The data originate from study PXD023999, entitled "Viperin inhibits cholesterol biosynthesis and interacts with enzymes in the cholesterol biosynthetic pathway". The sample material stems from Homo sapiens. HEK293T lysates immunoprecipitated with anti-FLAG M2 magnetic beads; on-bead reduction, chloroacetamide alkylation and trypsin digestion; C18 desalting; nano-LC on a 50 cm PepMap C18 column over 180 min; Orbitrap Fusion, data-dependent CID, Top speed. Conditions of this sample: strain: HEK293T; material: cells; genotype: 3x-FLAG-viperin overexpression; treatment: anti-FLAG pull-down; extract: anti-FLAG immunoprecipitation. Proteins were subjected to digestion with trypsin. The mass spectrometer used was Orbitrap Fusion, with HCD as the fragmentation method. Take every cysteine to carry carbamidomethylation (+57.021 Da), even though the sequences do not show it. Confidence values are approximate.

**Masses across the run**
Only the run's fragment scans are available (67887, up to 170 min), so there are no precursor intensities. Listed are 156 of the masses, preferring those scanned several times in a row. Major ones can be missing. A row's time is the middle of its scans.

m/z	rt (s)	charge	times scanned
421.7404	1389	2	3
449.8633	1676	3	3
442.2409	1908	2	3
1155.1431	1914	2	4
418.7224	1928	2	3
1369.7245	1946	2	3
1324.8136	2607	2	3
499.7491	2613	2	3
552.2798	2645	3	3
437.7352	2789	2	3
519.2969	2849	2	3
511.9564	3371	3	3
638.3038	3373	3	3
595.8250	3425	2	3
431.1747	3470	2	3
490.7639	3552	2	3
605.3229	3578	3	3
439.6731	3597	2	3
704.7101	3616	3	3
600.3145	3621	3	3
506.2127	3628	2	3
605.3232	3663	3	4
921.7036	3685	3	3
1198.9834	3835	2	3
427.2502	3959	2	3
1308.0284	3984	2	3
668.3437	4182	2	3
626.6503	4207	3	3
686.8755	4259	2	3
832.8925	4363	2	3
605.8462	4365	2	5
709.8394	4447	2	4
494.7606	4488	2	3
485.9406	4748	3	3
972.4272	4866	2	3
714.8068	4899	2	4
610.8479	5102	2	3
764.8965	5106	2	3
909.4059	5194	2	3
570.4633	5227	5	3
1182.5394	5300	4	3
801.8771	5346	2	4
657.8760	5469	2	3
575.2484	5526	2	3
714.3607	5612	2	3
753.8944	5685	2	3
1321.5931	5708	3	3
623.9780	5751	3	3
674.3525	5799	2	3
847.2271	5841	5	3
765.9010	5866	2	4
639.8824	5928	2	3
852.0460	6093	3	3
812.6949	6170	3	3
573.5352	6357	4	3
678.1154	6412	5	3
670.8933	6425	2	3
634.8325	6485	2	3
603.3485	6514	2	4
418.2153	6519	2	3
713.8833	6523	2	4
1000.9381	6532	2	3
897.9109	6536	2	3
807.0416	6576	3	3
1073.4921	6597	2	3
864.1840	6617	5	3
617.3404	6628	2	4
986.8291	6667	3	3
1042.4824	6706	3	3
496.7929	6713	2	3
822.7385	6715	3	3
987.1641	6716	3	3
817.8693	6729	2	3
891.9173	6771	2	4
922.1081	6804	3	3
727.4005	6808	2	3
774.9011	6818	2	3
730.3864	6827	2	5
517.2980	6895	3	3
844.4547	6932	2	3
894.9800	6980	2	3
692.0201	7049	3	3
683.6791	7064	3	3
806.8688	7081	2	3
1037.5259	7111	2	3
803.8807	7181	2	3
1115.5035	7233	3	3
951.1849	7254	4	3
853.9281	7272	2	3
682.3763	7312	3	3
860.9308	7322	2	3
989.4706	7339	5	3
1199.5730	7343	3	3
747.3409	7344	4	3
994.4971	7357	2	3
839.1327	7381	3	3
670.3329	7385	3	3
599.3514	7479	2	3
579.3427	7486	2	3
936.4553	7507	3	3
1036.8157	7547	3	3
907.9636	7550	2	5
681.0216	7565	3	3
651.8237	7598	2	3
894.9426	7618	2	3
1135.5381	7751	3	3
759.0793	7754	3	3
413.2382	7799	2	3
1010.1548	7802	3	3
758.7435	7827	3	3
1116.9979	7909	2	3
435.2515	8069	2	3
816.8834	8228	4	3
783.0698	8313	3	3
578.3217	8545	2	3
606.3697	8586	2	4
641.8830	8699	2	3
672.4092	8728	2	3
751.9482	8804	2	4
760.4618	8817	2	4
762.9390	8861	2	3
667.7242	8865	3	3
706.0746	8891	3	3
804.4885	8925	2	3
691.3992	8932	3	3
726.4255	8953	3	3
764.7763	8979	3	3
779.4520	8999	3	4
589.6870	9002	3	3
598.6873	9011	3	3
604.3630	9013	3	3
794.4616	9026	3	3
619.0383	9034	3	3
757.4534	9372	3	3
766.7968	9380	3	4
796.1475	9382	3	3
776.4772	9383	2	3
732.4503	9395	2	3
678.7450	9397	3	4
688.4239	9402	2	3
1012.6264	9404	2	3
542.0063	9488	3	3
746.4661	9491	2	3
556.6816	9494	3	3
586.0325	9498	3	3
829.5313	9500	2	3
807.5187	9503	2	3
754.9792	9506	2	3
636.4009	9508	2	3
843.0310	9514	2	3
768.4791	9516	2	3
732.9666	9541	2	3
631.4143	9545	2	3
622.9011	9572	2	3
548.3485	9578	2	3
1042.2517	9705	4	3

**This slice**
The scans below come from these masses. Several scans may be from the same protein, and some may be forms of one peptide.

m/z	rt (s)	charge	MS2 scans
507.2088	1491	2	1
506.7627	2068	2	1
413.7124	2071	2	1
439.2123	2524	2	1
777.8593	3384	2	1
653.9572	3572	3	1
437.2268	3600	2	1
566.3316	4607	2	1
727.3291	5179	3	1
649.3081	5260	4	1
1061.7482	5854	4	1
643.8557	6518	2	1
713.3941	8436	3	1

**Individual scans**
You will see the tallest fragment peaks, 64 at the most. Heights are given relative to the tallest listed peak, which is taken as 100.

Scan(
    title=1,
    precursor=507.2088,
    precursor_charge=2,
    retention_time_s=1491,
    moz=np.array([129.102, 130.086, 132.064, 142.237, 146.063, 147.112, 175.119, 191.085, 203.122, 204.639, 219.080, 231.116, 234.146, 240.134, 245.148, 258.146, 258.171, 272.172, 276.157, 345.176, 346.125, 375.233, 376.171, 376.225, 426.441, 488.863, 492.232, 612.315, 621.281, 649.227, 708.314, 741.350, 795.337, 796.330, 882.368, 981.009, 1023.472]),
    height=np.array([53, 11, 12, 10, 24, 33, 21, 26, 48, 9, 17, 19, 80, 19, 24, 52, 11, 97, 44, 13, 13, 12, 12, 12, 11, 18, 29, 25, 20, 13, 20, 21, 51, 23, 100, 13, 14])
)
What each peak is: 129.10 -> y1-H2O; 130.09 -> y1-NH3; 147.11 -> y1; 191.09 -> a2; 219.08 -> b2; 234.15 -> y2; 345.18 -> y3-H2O; 346.13 -> internal-SEE; 492.23 -> y4; 621.28 -> y5; 708.31 -> y6; 795.34 -> y7; 882.37 -> y8
Peptide call: MSSSEEESK (99%)
From: Tyrosine--tRNA ligase, cytoplasmic (YARS1, P54577)

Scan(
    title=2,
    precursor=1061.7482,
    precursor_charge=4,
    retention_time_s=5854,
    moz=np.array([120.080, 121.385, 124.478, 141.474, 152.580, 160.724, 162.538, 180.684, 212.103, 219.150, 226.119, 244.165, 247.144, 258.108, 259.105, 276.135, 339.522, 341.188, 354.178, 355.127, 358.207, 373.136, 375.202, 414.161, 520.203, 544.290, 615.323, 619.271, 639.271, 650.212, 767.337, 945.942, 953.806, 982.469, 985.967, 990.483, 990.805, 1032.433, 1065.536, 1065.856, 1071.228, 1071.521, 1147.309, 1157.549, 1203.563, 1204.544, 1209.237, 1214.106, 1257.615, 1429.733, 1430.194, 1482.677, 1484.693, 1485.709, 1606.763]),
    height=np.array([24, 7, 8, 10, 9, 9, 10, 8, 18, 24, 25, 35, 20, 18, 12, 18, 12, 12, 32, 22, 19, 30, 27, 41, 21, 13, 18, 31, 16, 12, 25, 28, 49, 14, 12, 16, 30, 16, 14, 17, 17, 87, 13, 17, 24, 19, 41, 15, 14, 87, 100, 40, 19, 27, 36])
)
What each peak is: 120.08 -> imm(F); 212.10 -> internal-PN; 219.15 -> a2; 226.12 -> internal-PQ; 244.17 -> y2; 247.14 -> b2; 258.11 -> internal-QE; 276.14 -> internal-FQ; 341.19 -> y3-NH3; 354.18 -> internal-PQQ; 355.13 -> internal-QED-H2O; 358.21 -> y3; 373.14 -> internal-QED; 375.20 -> b3; 414.16 -> internal-DPNS; 520.20 -> internal-FQED; 544.29 -> y4; 615.32 -> y5; 619.27 -> b5; 953.81 -> y25+++; 1032.43 -> b9; 1071.52 -> y18++; 1157.55 -> y20++; 1203.56 -> y10; 1209.24 -> y32+++; 1214.11 -> y21++; 1257.62 -> y22++; 1430.19 -> y25++; 1482.68 -> b13; 1485.71 -> y26-NH3++; 1606.76 -> y28++
Peptide call: VFQEDPNSDPQQPTFSLTAHLHQAHSQDVN(deam)CVAWNPK (75%)
From: Probable cytosolic iron-sulfur protein assembly protein CIAO1 (CIAO1, O76071), if the peptide is right

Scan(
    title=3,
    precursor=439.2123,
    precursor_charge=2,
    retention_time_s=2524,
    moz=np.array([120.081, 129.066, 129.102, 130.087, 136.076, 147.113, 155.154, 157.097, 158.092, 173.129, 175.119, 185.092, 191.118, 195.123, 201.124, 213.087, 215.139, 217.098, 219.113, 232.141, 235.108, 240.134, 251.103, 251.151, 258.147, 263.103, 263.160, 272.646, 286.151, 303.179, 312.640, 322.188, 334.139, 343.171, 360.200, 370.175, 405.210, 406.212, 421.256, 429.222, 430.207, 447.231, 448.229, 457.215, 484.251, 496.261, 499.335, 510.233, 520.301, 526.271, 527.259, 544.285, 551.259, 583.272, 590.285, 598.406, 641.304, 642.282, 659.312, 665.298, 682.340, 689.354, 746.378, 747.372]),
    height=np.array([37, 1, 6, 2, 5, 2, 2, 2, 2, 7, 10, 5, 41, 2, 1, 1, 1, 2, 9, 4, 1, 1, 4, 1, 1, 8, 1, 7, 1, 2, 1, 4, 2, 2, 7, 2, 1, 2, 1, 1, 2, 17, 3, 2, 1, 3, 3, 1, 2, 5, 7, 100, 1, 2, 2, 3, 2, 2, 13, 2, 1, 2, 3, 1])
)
What each peak is: 120.08 -> imm(F); 157.10 -> internal-PS-CO; 158.09 -> y1-NH3; 175.12 -> y1; 185.09 -> internal-PS; 191.12 -> a2; 213.09 -> internal-DP; 219.11 -> b2; 235.11 -> internal-FD-CO; 263.10 -> internal-FD; 272.65 -> y5++; 286.15 -> y2-NH3; 303.18 -> y2; 334.14 -> b3; 343.17 -> y3-NH3; 360.20 -> y3; 370.18 -> internal-PSGQ; 429.22 -> y4-H2O; 430.21 -> p-H2O++; 447.23 -> y4; 526.27 -> y5-H2O; 527.26 -> y5-NH3; 544.29 -> y5; 641.30 -> y6-H2O; 642.28 -> y6-NH3; 659.31 -> y6
Peptide call: AFDPSGQR (99%)
From: Probable cytosolic iron-sulfur protein assembly protein CIAO1 (CIAO1, O76071)

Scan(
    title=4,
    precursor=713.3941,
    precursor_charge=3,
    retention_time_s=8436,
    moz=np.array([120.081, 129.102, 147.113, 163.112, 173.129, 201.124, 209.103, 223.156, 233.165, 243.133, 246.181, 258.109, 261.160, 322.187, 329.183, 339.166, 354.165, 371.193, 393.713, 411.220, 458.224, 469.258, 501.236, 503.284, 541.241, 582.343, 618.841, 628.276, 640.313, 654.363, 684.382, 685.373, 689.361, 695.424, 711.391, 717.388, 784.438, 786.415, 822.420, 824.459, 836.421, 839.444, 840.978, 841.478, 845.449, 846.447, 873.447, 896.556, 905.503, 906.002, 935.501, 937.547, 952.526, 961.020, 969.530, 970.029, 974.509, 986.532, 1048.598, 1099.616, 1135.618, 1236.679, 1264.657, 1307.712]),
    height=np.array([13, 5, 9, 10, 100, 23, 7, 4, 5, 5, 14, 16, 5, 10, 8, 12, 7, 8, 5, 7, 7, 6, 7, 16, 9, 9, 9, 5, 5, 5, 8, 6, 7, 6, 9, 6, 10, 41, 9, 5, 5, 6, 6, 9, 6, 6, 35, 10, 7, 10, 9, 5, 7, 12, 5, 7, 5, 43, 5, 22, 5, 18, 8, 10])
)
What each peak is: 120.08 -> imm(F); 129.10 -> y1-H2O; 147.11 -> y1; 173.13 -> a2; 201.12 -> b2; 209.10 -> internal-AH; 233.17 -> internal-LF-CO; 243.13 -> internal-EL; 246.18 -> y2; 258.11 -> internal-QE; 261.16 -> internal-LF; 322.19 -> internal-LAH; 329.18 -> b3; 371.19 -> internal-LQE; 393.71 -> y7++; 458.22 -> b4; 469.26 -> internal-FLAH; 503.28 -> y5; 541.24 -> internal-PWGAE; 618.84 -> y11++; 640.31 -> internal-PWGAEV; 654.36 -> y12++; 684.38 -> y18+++; 689.36 -> y6; 784.44 -> y14++; 786.42 -> y7; 840.98 -> y15++; 841.48 -> y15++ 13C; 873.45 -> y8; 905.50 -> y16++; 906.00 -> y16++ 13C; 961.02 -> y17-NH3++; 969.53 -> y17++; 970.03 -> y17++ 13C; 986.53 -> y9; 1099.62 -> y10; 1135.62 -> b10-NH3; 1236.68 -> y11; 1307.71 -> y12
Peptide call: SLQELFLAHILSPWGAEVK (99%)
From: Poly [ADP-ribose] polymerase 1 (PARP1, P09874)

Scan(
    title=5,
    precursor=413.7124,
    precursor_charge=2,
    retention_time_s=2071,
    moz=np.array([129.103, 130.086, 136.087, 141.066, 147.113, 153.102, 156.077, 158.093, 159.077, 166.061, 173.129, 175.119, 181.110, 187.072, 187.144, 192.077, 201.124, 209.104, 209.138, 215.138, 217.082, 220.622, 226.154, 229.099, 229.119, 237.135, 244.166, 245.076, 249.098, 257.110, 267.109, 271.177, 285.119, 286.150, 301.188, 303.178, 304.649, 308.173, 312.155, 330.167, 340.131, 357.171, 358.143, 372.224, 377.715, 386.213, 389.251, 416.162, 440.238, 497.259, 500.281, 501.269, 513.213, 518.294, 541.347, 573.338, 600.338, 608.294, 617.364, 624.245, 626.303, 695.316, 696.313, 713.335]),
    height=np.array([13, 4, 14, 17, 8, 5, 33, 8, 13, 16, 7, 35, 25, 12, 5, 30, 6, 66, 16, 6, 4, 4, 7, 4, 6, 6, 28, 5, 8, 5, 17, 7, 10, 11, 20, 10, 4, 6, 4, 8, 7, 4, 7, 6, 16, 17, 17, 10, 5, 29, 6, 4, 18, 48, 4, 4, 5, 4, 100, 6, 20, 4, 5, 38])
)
What each peak is: 158.09 -> y1-NH3; 173.13 -> a2; 175.12 -> y1; 201.12 -> b2; 286.15 -> y2-NH3; 303.18 -> y2; 304.65 -> y5-H2O++; 312.16 -> b3-H2O; 330.17 -> b3; 357.17 -> y6++; 440.24 -> y3; 497.26 -> y4; 608.29 -> y5-H2O; 626.30 -> y5; 696.31 -> y6-NH3; 713.34 -> y6
Peptide call: LSEGHQR (99%)
From: Probable cytosolic iron-sulfur protein assembly protein CIAO1 (CIAO1, O76071)

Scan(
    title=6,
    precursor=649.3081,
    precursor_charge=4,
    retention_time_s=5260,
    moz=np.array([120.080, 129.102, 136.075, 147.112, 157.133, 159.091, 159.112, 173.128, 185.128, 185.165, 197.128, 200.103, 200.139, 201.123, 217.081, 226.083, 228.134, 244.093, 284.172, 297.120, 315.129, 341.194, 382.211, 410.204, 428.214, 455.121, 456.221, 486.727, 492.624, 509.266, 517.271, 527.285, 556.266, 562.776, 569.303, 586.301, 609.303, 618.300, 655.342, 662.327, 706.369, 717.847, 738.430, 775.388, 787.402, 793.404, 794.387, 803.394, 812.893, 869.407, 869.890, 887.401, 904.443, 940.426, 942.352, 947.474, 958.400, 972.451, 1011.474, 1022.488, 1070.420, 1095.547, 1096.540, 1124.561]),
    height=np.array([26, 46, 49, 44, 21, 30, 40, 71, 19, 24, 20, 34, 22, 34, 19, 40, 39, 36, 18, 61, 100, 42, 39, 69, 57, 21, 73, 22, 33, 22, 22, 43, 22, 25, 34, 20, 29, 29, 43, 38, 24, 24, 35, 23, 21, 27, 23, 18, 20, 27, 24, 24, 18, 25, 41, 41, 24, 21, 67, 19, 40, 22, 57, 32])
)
What each peak is: 129.10 -> y1-H2O; 147.11 -> y1; 157.13 -> internal-AL-CO; 185.13 -> internal-AL; 200.10 -> internal-QA; 200.14 -> internal-VQ-CO; 226.08 -> b2-H2O; 228.13 -> internal-VQ; 244.09 -> b2; 284.17 -> y2; 297.12 -> b3-H2O; 315.13 -> b3; 341.19 -> y3; 410.20 -> b4-H2O; 428.21 -> b4; 456.22 -> y4; 509.27 -> b5-H2O; 527.29 -> b5; 562.78 -> y10++; 569.30 -> y5; 618.30 -> y11-NH3++; 655.34 -> b6; 662.33 -> y12++; 706.37 -> y6; 717.85 -> y13-NH3++; 775.39 -> y7-H2O; 793.40 -> y7; 869.41 -> y16++; 940.43 -> y8; 947.47 -> y9-CH4SO; 972.45 -> b9; 1011.47 -> y9; 1124.56 -> y10
Peptide call: ENALVQMADGNQAQLAM(ox)SHLN(deam)GHK (99%)
From: Polypyrimidine tract-binding protein 1 (PTBP1, P26599)

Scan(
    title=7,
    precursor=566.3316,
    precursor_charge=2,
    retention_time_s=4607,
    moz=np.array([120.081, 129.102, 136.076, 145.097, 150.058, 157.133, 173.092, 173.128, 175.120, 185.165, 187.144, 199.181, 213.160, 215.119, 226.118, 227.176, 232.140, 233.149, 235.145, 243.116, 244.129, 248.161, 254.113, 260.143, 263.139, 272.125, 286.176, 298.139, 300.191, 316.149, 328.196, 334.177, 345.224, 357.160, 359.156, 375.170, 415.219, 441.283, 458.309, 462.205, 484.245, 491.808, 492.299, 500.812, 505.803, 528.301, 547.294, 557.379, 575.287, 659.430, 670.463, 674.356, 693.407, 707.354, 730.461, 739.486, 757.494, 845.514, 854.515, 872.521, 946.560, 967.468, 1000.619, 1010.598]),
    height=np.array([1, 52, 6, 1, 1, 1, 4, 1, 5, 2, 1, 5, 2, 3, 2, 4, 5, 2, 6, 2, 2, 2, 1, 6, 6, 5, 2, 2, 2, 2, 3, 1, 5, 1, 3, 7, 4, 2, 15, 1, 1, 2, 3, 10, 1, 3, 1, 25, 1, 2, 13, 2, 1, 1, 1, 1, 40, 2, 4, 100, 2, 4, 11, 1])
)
What each peak is: 175.12 -> y1; 185.17 -> internal-LV-CO; 199.18 -> internal-LL-CO; 213.16 -> internal-LV; 227.18 -> internal-LL; 232.14 -> y2; 243.12 -> b2-NH3; 244.13 -> internal-KD; 260.14 -> b2; 298.14 -> internal-DSL-H2O; 300.19 -> internal-SLV; 316.15 -> internal-DSL; 328.20 -> y3-NH3; 345.22 -> y3; 357.16 -> b3-H2O; 375.17 -> b3; 415.22 -> internal-DSLV; 441.28 -> y4-NH3; 458.31 -> y4; 462.21 -> b4; 491.81 -> y9-H2O++; 492.30 -> y9-NH3++; 500.81 -> y9++; 547.29 -> a5; 557.38 -> y5; 575.29 -> b5; 670.46 -> y6; 674.36 -> b6; 739.49 -> y7-H2O; 757.49 -> y7; 854.52 -> y8-H2O; 872.52 -> y8; 1000.62 -> y9
Peptide call: MKDSLVLLGR (99%)
From: Probable cytosolic iron-sulfur protein assembly protein CIAO1 (CIAO1, O76071)

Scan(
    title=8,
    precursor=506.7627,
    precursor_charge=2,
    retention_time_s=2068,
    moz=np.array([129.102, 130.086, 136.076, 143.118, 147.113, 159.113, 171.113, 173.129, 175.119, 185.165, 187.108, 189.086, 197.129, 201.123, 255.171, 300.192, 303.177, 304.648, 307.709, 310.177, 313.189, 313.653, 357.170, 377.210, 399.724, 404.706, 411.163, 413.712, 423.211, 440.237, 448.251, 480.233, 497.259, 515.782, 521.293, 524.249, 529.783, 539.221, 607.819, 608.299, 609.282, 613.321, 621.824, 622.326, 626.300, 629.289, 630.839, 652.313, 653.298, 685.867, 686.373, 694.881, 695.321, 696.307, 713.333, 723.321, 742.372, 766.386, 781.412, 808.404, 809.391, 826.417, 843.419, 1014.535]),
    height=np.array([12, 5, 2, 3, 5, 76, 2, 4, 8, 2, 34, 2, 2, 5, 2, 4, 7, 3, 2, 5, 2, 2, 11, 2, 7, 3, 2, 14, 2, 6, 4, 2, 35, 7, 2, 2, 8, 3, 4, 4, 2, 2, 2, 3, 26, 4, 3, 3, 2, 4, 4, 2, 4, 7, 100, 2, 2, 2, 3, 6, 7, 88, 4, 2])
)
Relative to scan 5, the neutral mass is about 186.10 Da heavier. Shared peaks include scan 5's y1, y2, y3, y4, y5, y6 and y6++.
What each peak is: 159.11 -> a2; 173.13 -> internal-LS-CO; 175.12 -> y1; 187.11 -> b2; 201.12 -> internal-LS; 300.19 -> b3; 303.18 -> y2; 304.65 -> y5-H2O++; 313.65 -> y5++; 357.17 -> y6++; 404.71 -> y7-H2O++; 411.16 -> internal-SEGH; 413.71 -> y7++; 423.21 -> y3-NH3; 440.24 -> y3; 480.23 -> y4-NH3; 497.26 -> y4; 626.30 -> y5; 695.32 -> y6-H2O; 696.31 -> y6-NH3; 713.33 -> y6; 808.40 -> y7-H2O; 809.39 -> y7-NH3; 826.42 -> y7
Peptide call: SVLSEGHQR (99%)
From: Probable cytosolic iron-sulfur protein assembly protein CIAO1 (CIAO1, O76071)

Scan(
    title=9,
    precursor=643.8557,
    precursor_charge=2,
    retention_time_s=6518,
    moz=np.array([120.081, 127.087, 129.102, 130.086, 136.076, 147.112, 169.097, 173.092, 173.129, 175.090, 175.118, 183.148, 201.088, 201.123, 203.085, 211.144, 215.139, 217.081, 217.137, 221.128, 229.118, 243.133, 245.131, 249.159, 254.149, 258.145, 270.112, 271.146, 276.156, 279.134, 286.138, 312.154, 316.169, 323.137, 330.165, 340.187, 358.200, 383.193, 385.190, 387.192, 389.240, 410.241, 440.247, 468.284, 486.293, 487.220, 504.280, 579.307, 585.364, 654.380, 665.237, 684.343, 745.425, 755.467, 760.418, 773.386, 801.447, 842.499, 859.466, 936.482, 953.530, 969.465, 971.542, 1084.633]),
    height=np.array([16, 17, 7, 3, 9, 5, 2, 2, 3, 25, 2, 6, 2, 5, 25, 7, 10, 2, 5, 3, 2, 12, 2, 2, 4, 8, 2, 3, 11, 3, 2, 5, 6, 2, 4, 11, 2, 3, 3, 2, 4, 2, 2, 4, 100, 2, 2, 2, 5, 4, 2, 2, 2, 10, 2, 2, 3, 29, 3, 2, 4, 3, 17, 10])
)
What each peak is: 129.10 -> y1-H2O; 130.09 -> y1-NH3; 147.11 -> y1; 173.13 -> internal-SI-CO; 175.09 -> a2; 183.15 -> internal-PL-CO; 201.12 -> internal-SI; 203.09 -> b2; 211.14 -> internal-PL; 215.14 -> internal-LE-CO; 217.08 -> internal-ES; 217.14 -> internal-ML-CO; 243.13 -> internal-LE; 245.13 -> internal-ML; 254.15 -> internal-GVP; 258.15 -> y2-H2O; 276.16 -> y2; 312.15 -> internal-LES-H2O; 316.17 -> b3; 330.17 -> internal-LES; 340.19 -> internal-PLE; 389.24 -> y3; 468.28 -> y4-H2O; 486.29 -> y4; 585.36 -> y5; 684.34 -> b7-H2O; 755.47 -> y7; 842.50 -> y8; 953.53 -> y9-H2O; 971.54 -> y9; 1084.63 -> y10
Peptide call: AMLESIGVPLEK (99%)
From: Tyrosine--tRNA ligase, cytoplasmic (YARS1, P54577)

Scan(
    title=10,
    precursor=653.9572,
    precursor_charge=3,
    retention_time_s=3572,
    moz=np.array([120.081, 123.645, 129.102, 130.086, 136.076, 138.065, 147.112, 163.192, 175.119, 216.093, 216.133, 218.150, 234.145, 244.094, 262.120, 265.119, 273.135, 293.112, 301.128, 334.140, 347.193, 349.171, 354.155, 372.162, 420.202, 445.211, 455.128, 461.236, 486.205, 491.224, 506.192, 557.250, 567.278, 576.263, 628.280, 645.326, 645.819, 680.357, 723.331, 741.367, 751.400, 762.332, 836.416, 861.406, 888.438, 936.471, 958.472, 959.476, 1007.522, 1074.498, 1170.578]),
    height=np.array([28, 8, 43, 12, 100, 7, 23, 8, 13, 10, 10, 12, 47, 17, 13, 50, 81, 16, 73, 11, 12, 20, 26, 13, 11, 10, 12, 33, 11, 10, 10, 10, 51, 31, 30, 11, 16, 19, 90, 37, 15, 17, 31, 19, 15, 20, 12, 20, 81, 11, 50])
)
What each peak is: 120.08 -> imm(F); 129.10 -> y1-H2O; 130.09 -> y1-NH3; 136.08 -> imm(Y); 147.11 -> y1; 218.15 -> y2; 265.12 -> a2; 293.11 -> b2; 347.19 -> y3; 354.16 -> b6++; 461.24 -> y4; 506.19 -> internal-FDNE; 576.26 -> y5; 723.33 -> y6; 836.42 -> y7
Peptide call: YEDNKGSNDTIFDNEAK (99%)
From: Cytoplasmic phosphatidylinositol transfer protein 1 (PITPNC1, Q9UKF7)

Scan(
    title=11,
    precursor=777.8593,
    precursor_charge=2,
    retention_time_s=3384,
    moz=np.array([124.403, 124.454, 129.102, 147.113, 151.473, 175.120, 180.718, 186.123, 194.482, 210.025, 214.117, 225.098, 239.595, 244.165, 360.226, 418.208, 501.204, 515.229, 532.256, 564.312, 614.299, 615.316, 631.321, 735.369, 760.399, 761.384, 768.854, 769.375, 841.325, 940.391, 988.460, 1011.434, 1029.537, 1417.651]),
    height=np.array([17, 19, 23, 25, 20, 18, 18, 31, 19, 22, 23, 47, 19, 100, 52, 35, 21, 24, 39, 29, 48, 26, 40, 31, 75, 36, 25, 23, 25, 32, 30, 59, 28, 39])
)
What each peak is: 129.10 -> y1-H2O; 147.11 -> y1; 225.10 -> b2; 244.17 -> y2; 768.85 -> p-H2O++; 841.33 -> b7; 940.39 -> b8; 988.46 -> y8; 1011.43 -> b9; 1417.65 -> y12
Peptide call: HSQDVNCVAWNPK (99%)
From: Probable cytosolic iron-sulfur protein assembly protein CIAO1 (CIAO1, O76071)

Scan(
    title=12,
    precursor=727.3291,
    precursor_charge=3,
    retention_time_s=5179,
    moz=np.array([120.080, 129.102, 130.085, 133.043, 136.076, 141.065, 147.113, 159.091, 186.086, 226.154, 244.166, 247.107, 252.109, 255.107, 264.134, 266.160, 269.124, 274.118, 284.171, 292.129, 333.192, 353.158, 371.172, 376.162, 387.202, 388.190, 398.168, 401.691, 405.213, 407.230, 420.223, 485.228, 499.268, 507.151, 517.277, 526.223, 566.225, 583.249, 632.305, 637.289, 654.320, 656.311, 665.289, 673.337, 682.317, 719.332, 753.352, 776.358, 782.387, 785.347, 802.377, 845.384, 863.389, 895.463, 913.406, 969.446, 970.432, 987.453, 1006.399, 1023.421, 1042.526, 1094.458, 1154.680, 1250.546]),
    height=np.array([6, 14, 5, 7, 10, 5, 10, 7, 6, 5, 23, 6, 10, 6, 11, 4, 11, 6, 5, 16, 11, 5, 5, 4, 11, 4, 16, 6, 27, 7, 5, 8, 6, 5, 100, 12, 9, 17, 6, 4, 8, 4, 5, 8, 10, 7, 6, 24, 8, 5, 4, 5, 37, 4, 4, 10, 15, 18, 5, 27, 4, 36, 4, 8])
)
What each peak is: 129.10 -> y1-H2O; 130.09 -> y1-NH3; 133.04 -> imm(C(cam)); 136.08 -> imm(Y); 147.11 -> y1; 159.09 -> imm(W); 186.09 -> internal-QG; 264.13 -> a2; 269.12 -> internal-PGN; 274.12 -> b2-H2O; 292.13 -> b2; 333.19 -> y2; 353.16 -> internal-PSW-H2O; 371.17 -> internal-PSW; 387.20 -> b3-H2O; 388.19 -> b3-NH3; 398.17 -> internal-PGNE; 405.21 -> b3; 420.22 -> y3; 499.27 -> y4-H2O; 517.28 -> y4; 526.22 -> internal-PGNEQ; 583.25 -> internal-PGNEQG; 632.31 -> y5; 673.34 -> b6; 719.33 -> y6; 776.36 -> y7; 785.35 -> b7-NH3; 802.38 -> b7; 845.38 -> y8-H2O; 863.39 -> y8; 913.41 -> b8-NH3; 969.45 -> b9-H2O; 970.43 -> b9-NH3; 987.45 -> b9; 1006.40 -> y9-NH3; 1023.42 -> y9; 1094.46 -> y10; 1250.55 -> y12
Peptide call: QYLPGNEQGVACSGSDPSWK (99%)
From: Probable cytosolic iron-sulfur protein assembly protein CIAO1 (CIAO1, O76071)

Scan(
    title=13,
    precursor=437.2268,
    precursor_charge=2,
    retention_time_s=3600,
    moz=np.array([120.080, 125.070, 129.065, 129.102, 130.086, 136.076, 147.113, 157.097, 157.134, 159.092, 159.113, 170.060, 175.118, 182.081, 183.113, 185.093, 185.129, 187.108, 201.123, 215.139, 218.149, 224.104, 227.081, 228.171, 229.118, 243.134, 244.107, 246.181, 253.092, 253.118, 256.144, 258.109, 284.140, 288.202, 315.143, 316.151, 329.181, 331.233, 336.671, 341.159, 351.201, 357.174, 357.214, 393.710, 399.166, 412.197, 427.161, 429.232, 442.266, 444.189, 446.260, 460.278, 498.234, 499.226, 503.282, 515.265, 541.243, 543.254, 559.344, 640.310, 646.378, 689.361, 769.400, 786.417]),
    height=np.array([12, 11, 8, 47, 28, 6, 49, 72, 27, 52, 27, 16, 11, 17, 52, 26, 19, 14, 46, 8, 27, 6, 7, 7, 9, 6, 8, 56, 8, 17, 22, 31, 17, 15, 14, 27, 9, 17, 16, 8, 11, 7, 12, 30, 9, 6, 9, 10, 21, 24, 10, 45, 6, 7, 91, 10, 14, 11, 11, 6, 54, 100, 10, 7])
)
Relative to scan 4, this peptide measures about 1264.72 Da lighter. The peaks in common include scan 4's y1, y2, y5, y6, y7 and y7++.
What each peak is: 129.07 -> internal-GA; 129.10 -> y1-H2O; 130.09 -> y1-NH3; 147.11 -> y1; 157.10 -> a2; 159.09 -> imm(W); 185.09 -> b2; 201.12 -> internal-EV-CO; 228.17 -> y2-H2O; 229.12 -> internal-EV; 244.11 -> internal-WG; 246.18 -> y2; 256.14 -> internal-PW-CO; 258.11 -> internal-GAE; 284.14 -> internal-PW; 315.14 -> internal-WGA; 336.67 -> y6-NH3++; 341.16 -> internal-PWG; 357.17 -> internal-GAEV; 357.21 -> y3-H2O; 393.71 -> y7++; 412.20 -> internal-PWGA; 429.23 -> y4-NH3; 444.19 -> internal-WGAE; 446.26 -> y4; 499.23 -> b5; 503.28 -> y5; 541.24 -> internal-PWGAE; 640.31 -> internal-PWGAEV; 689.36 -> y6; 786.42 -> y7
Peptide call: SPWGAEVK (99%)
From: Poly [ADP-ribose] polymerase 1 (PARP1, P09874)

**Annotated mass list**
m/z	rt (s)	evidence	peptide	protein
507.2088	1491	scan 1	MSSSEEESK	YARS1
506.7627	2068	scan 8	SVLSEGHQR	CIAO1
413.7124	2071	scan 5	LSEGHQR	CIAO1
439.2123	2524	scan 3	AFDPSGQR	CIAO1
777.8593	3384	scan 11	HSQDVNCVAWNPK	CIAO1
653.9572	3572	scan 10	YEDNKGSNDTIFDNEAK	PITPNC1
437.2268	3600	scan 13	SPWGAEVK	PARP1
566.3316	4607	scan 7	MKDSLVLLGR	CIAO1
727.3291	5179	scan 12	QYLPGNEQGVACSGSDPSWK	CIAO1
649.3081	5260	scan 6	ENALVQMADGNQAQLAM(ox)SHLN(deam)GHK	PTBP1
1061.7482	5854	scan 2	VFQEDPNSDPQQPTFSLTAHLHQAHSQDVN(deam)CVAWNPK (uncertain)	CIAO1, if the peptide is right
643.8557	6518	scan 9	AMLESIGVPLEK	YARS1
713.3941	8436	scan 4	SLQELFLAHILSPWGAEVK	PARP1

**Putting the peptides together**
- Scans 1 and 9: 2 peptides of Tyrosine--tRNA ligase, cytoplasmic (YARS1, P54577). These scans cover residues 103-114 and 223-231 of its 528 residues.
- Scans 3, 5, 7, 8, 11 and 12: 6 peptides of Probable cytosolic iron-sulfur protein assembly protein CIAO1 (CIAO1, O76071). These scans cover residues 1-10, 54-62, 201-208, 223-242 and 302-314 of its 339 residues. Scan 2 may belong here too.
- Scans 4 and 13: 2 peptides of Poly [ADP-ribose] polymerase 1 (PARP1, P09874). These scans cover residues 468-486 of its 1014 residues.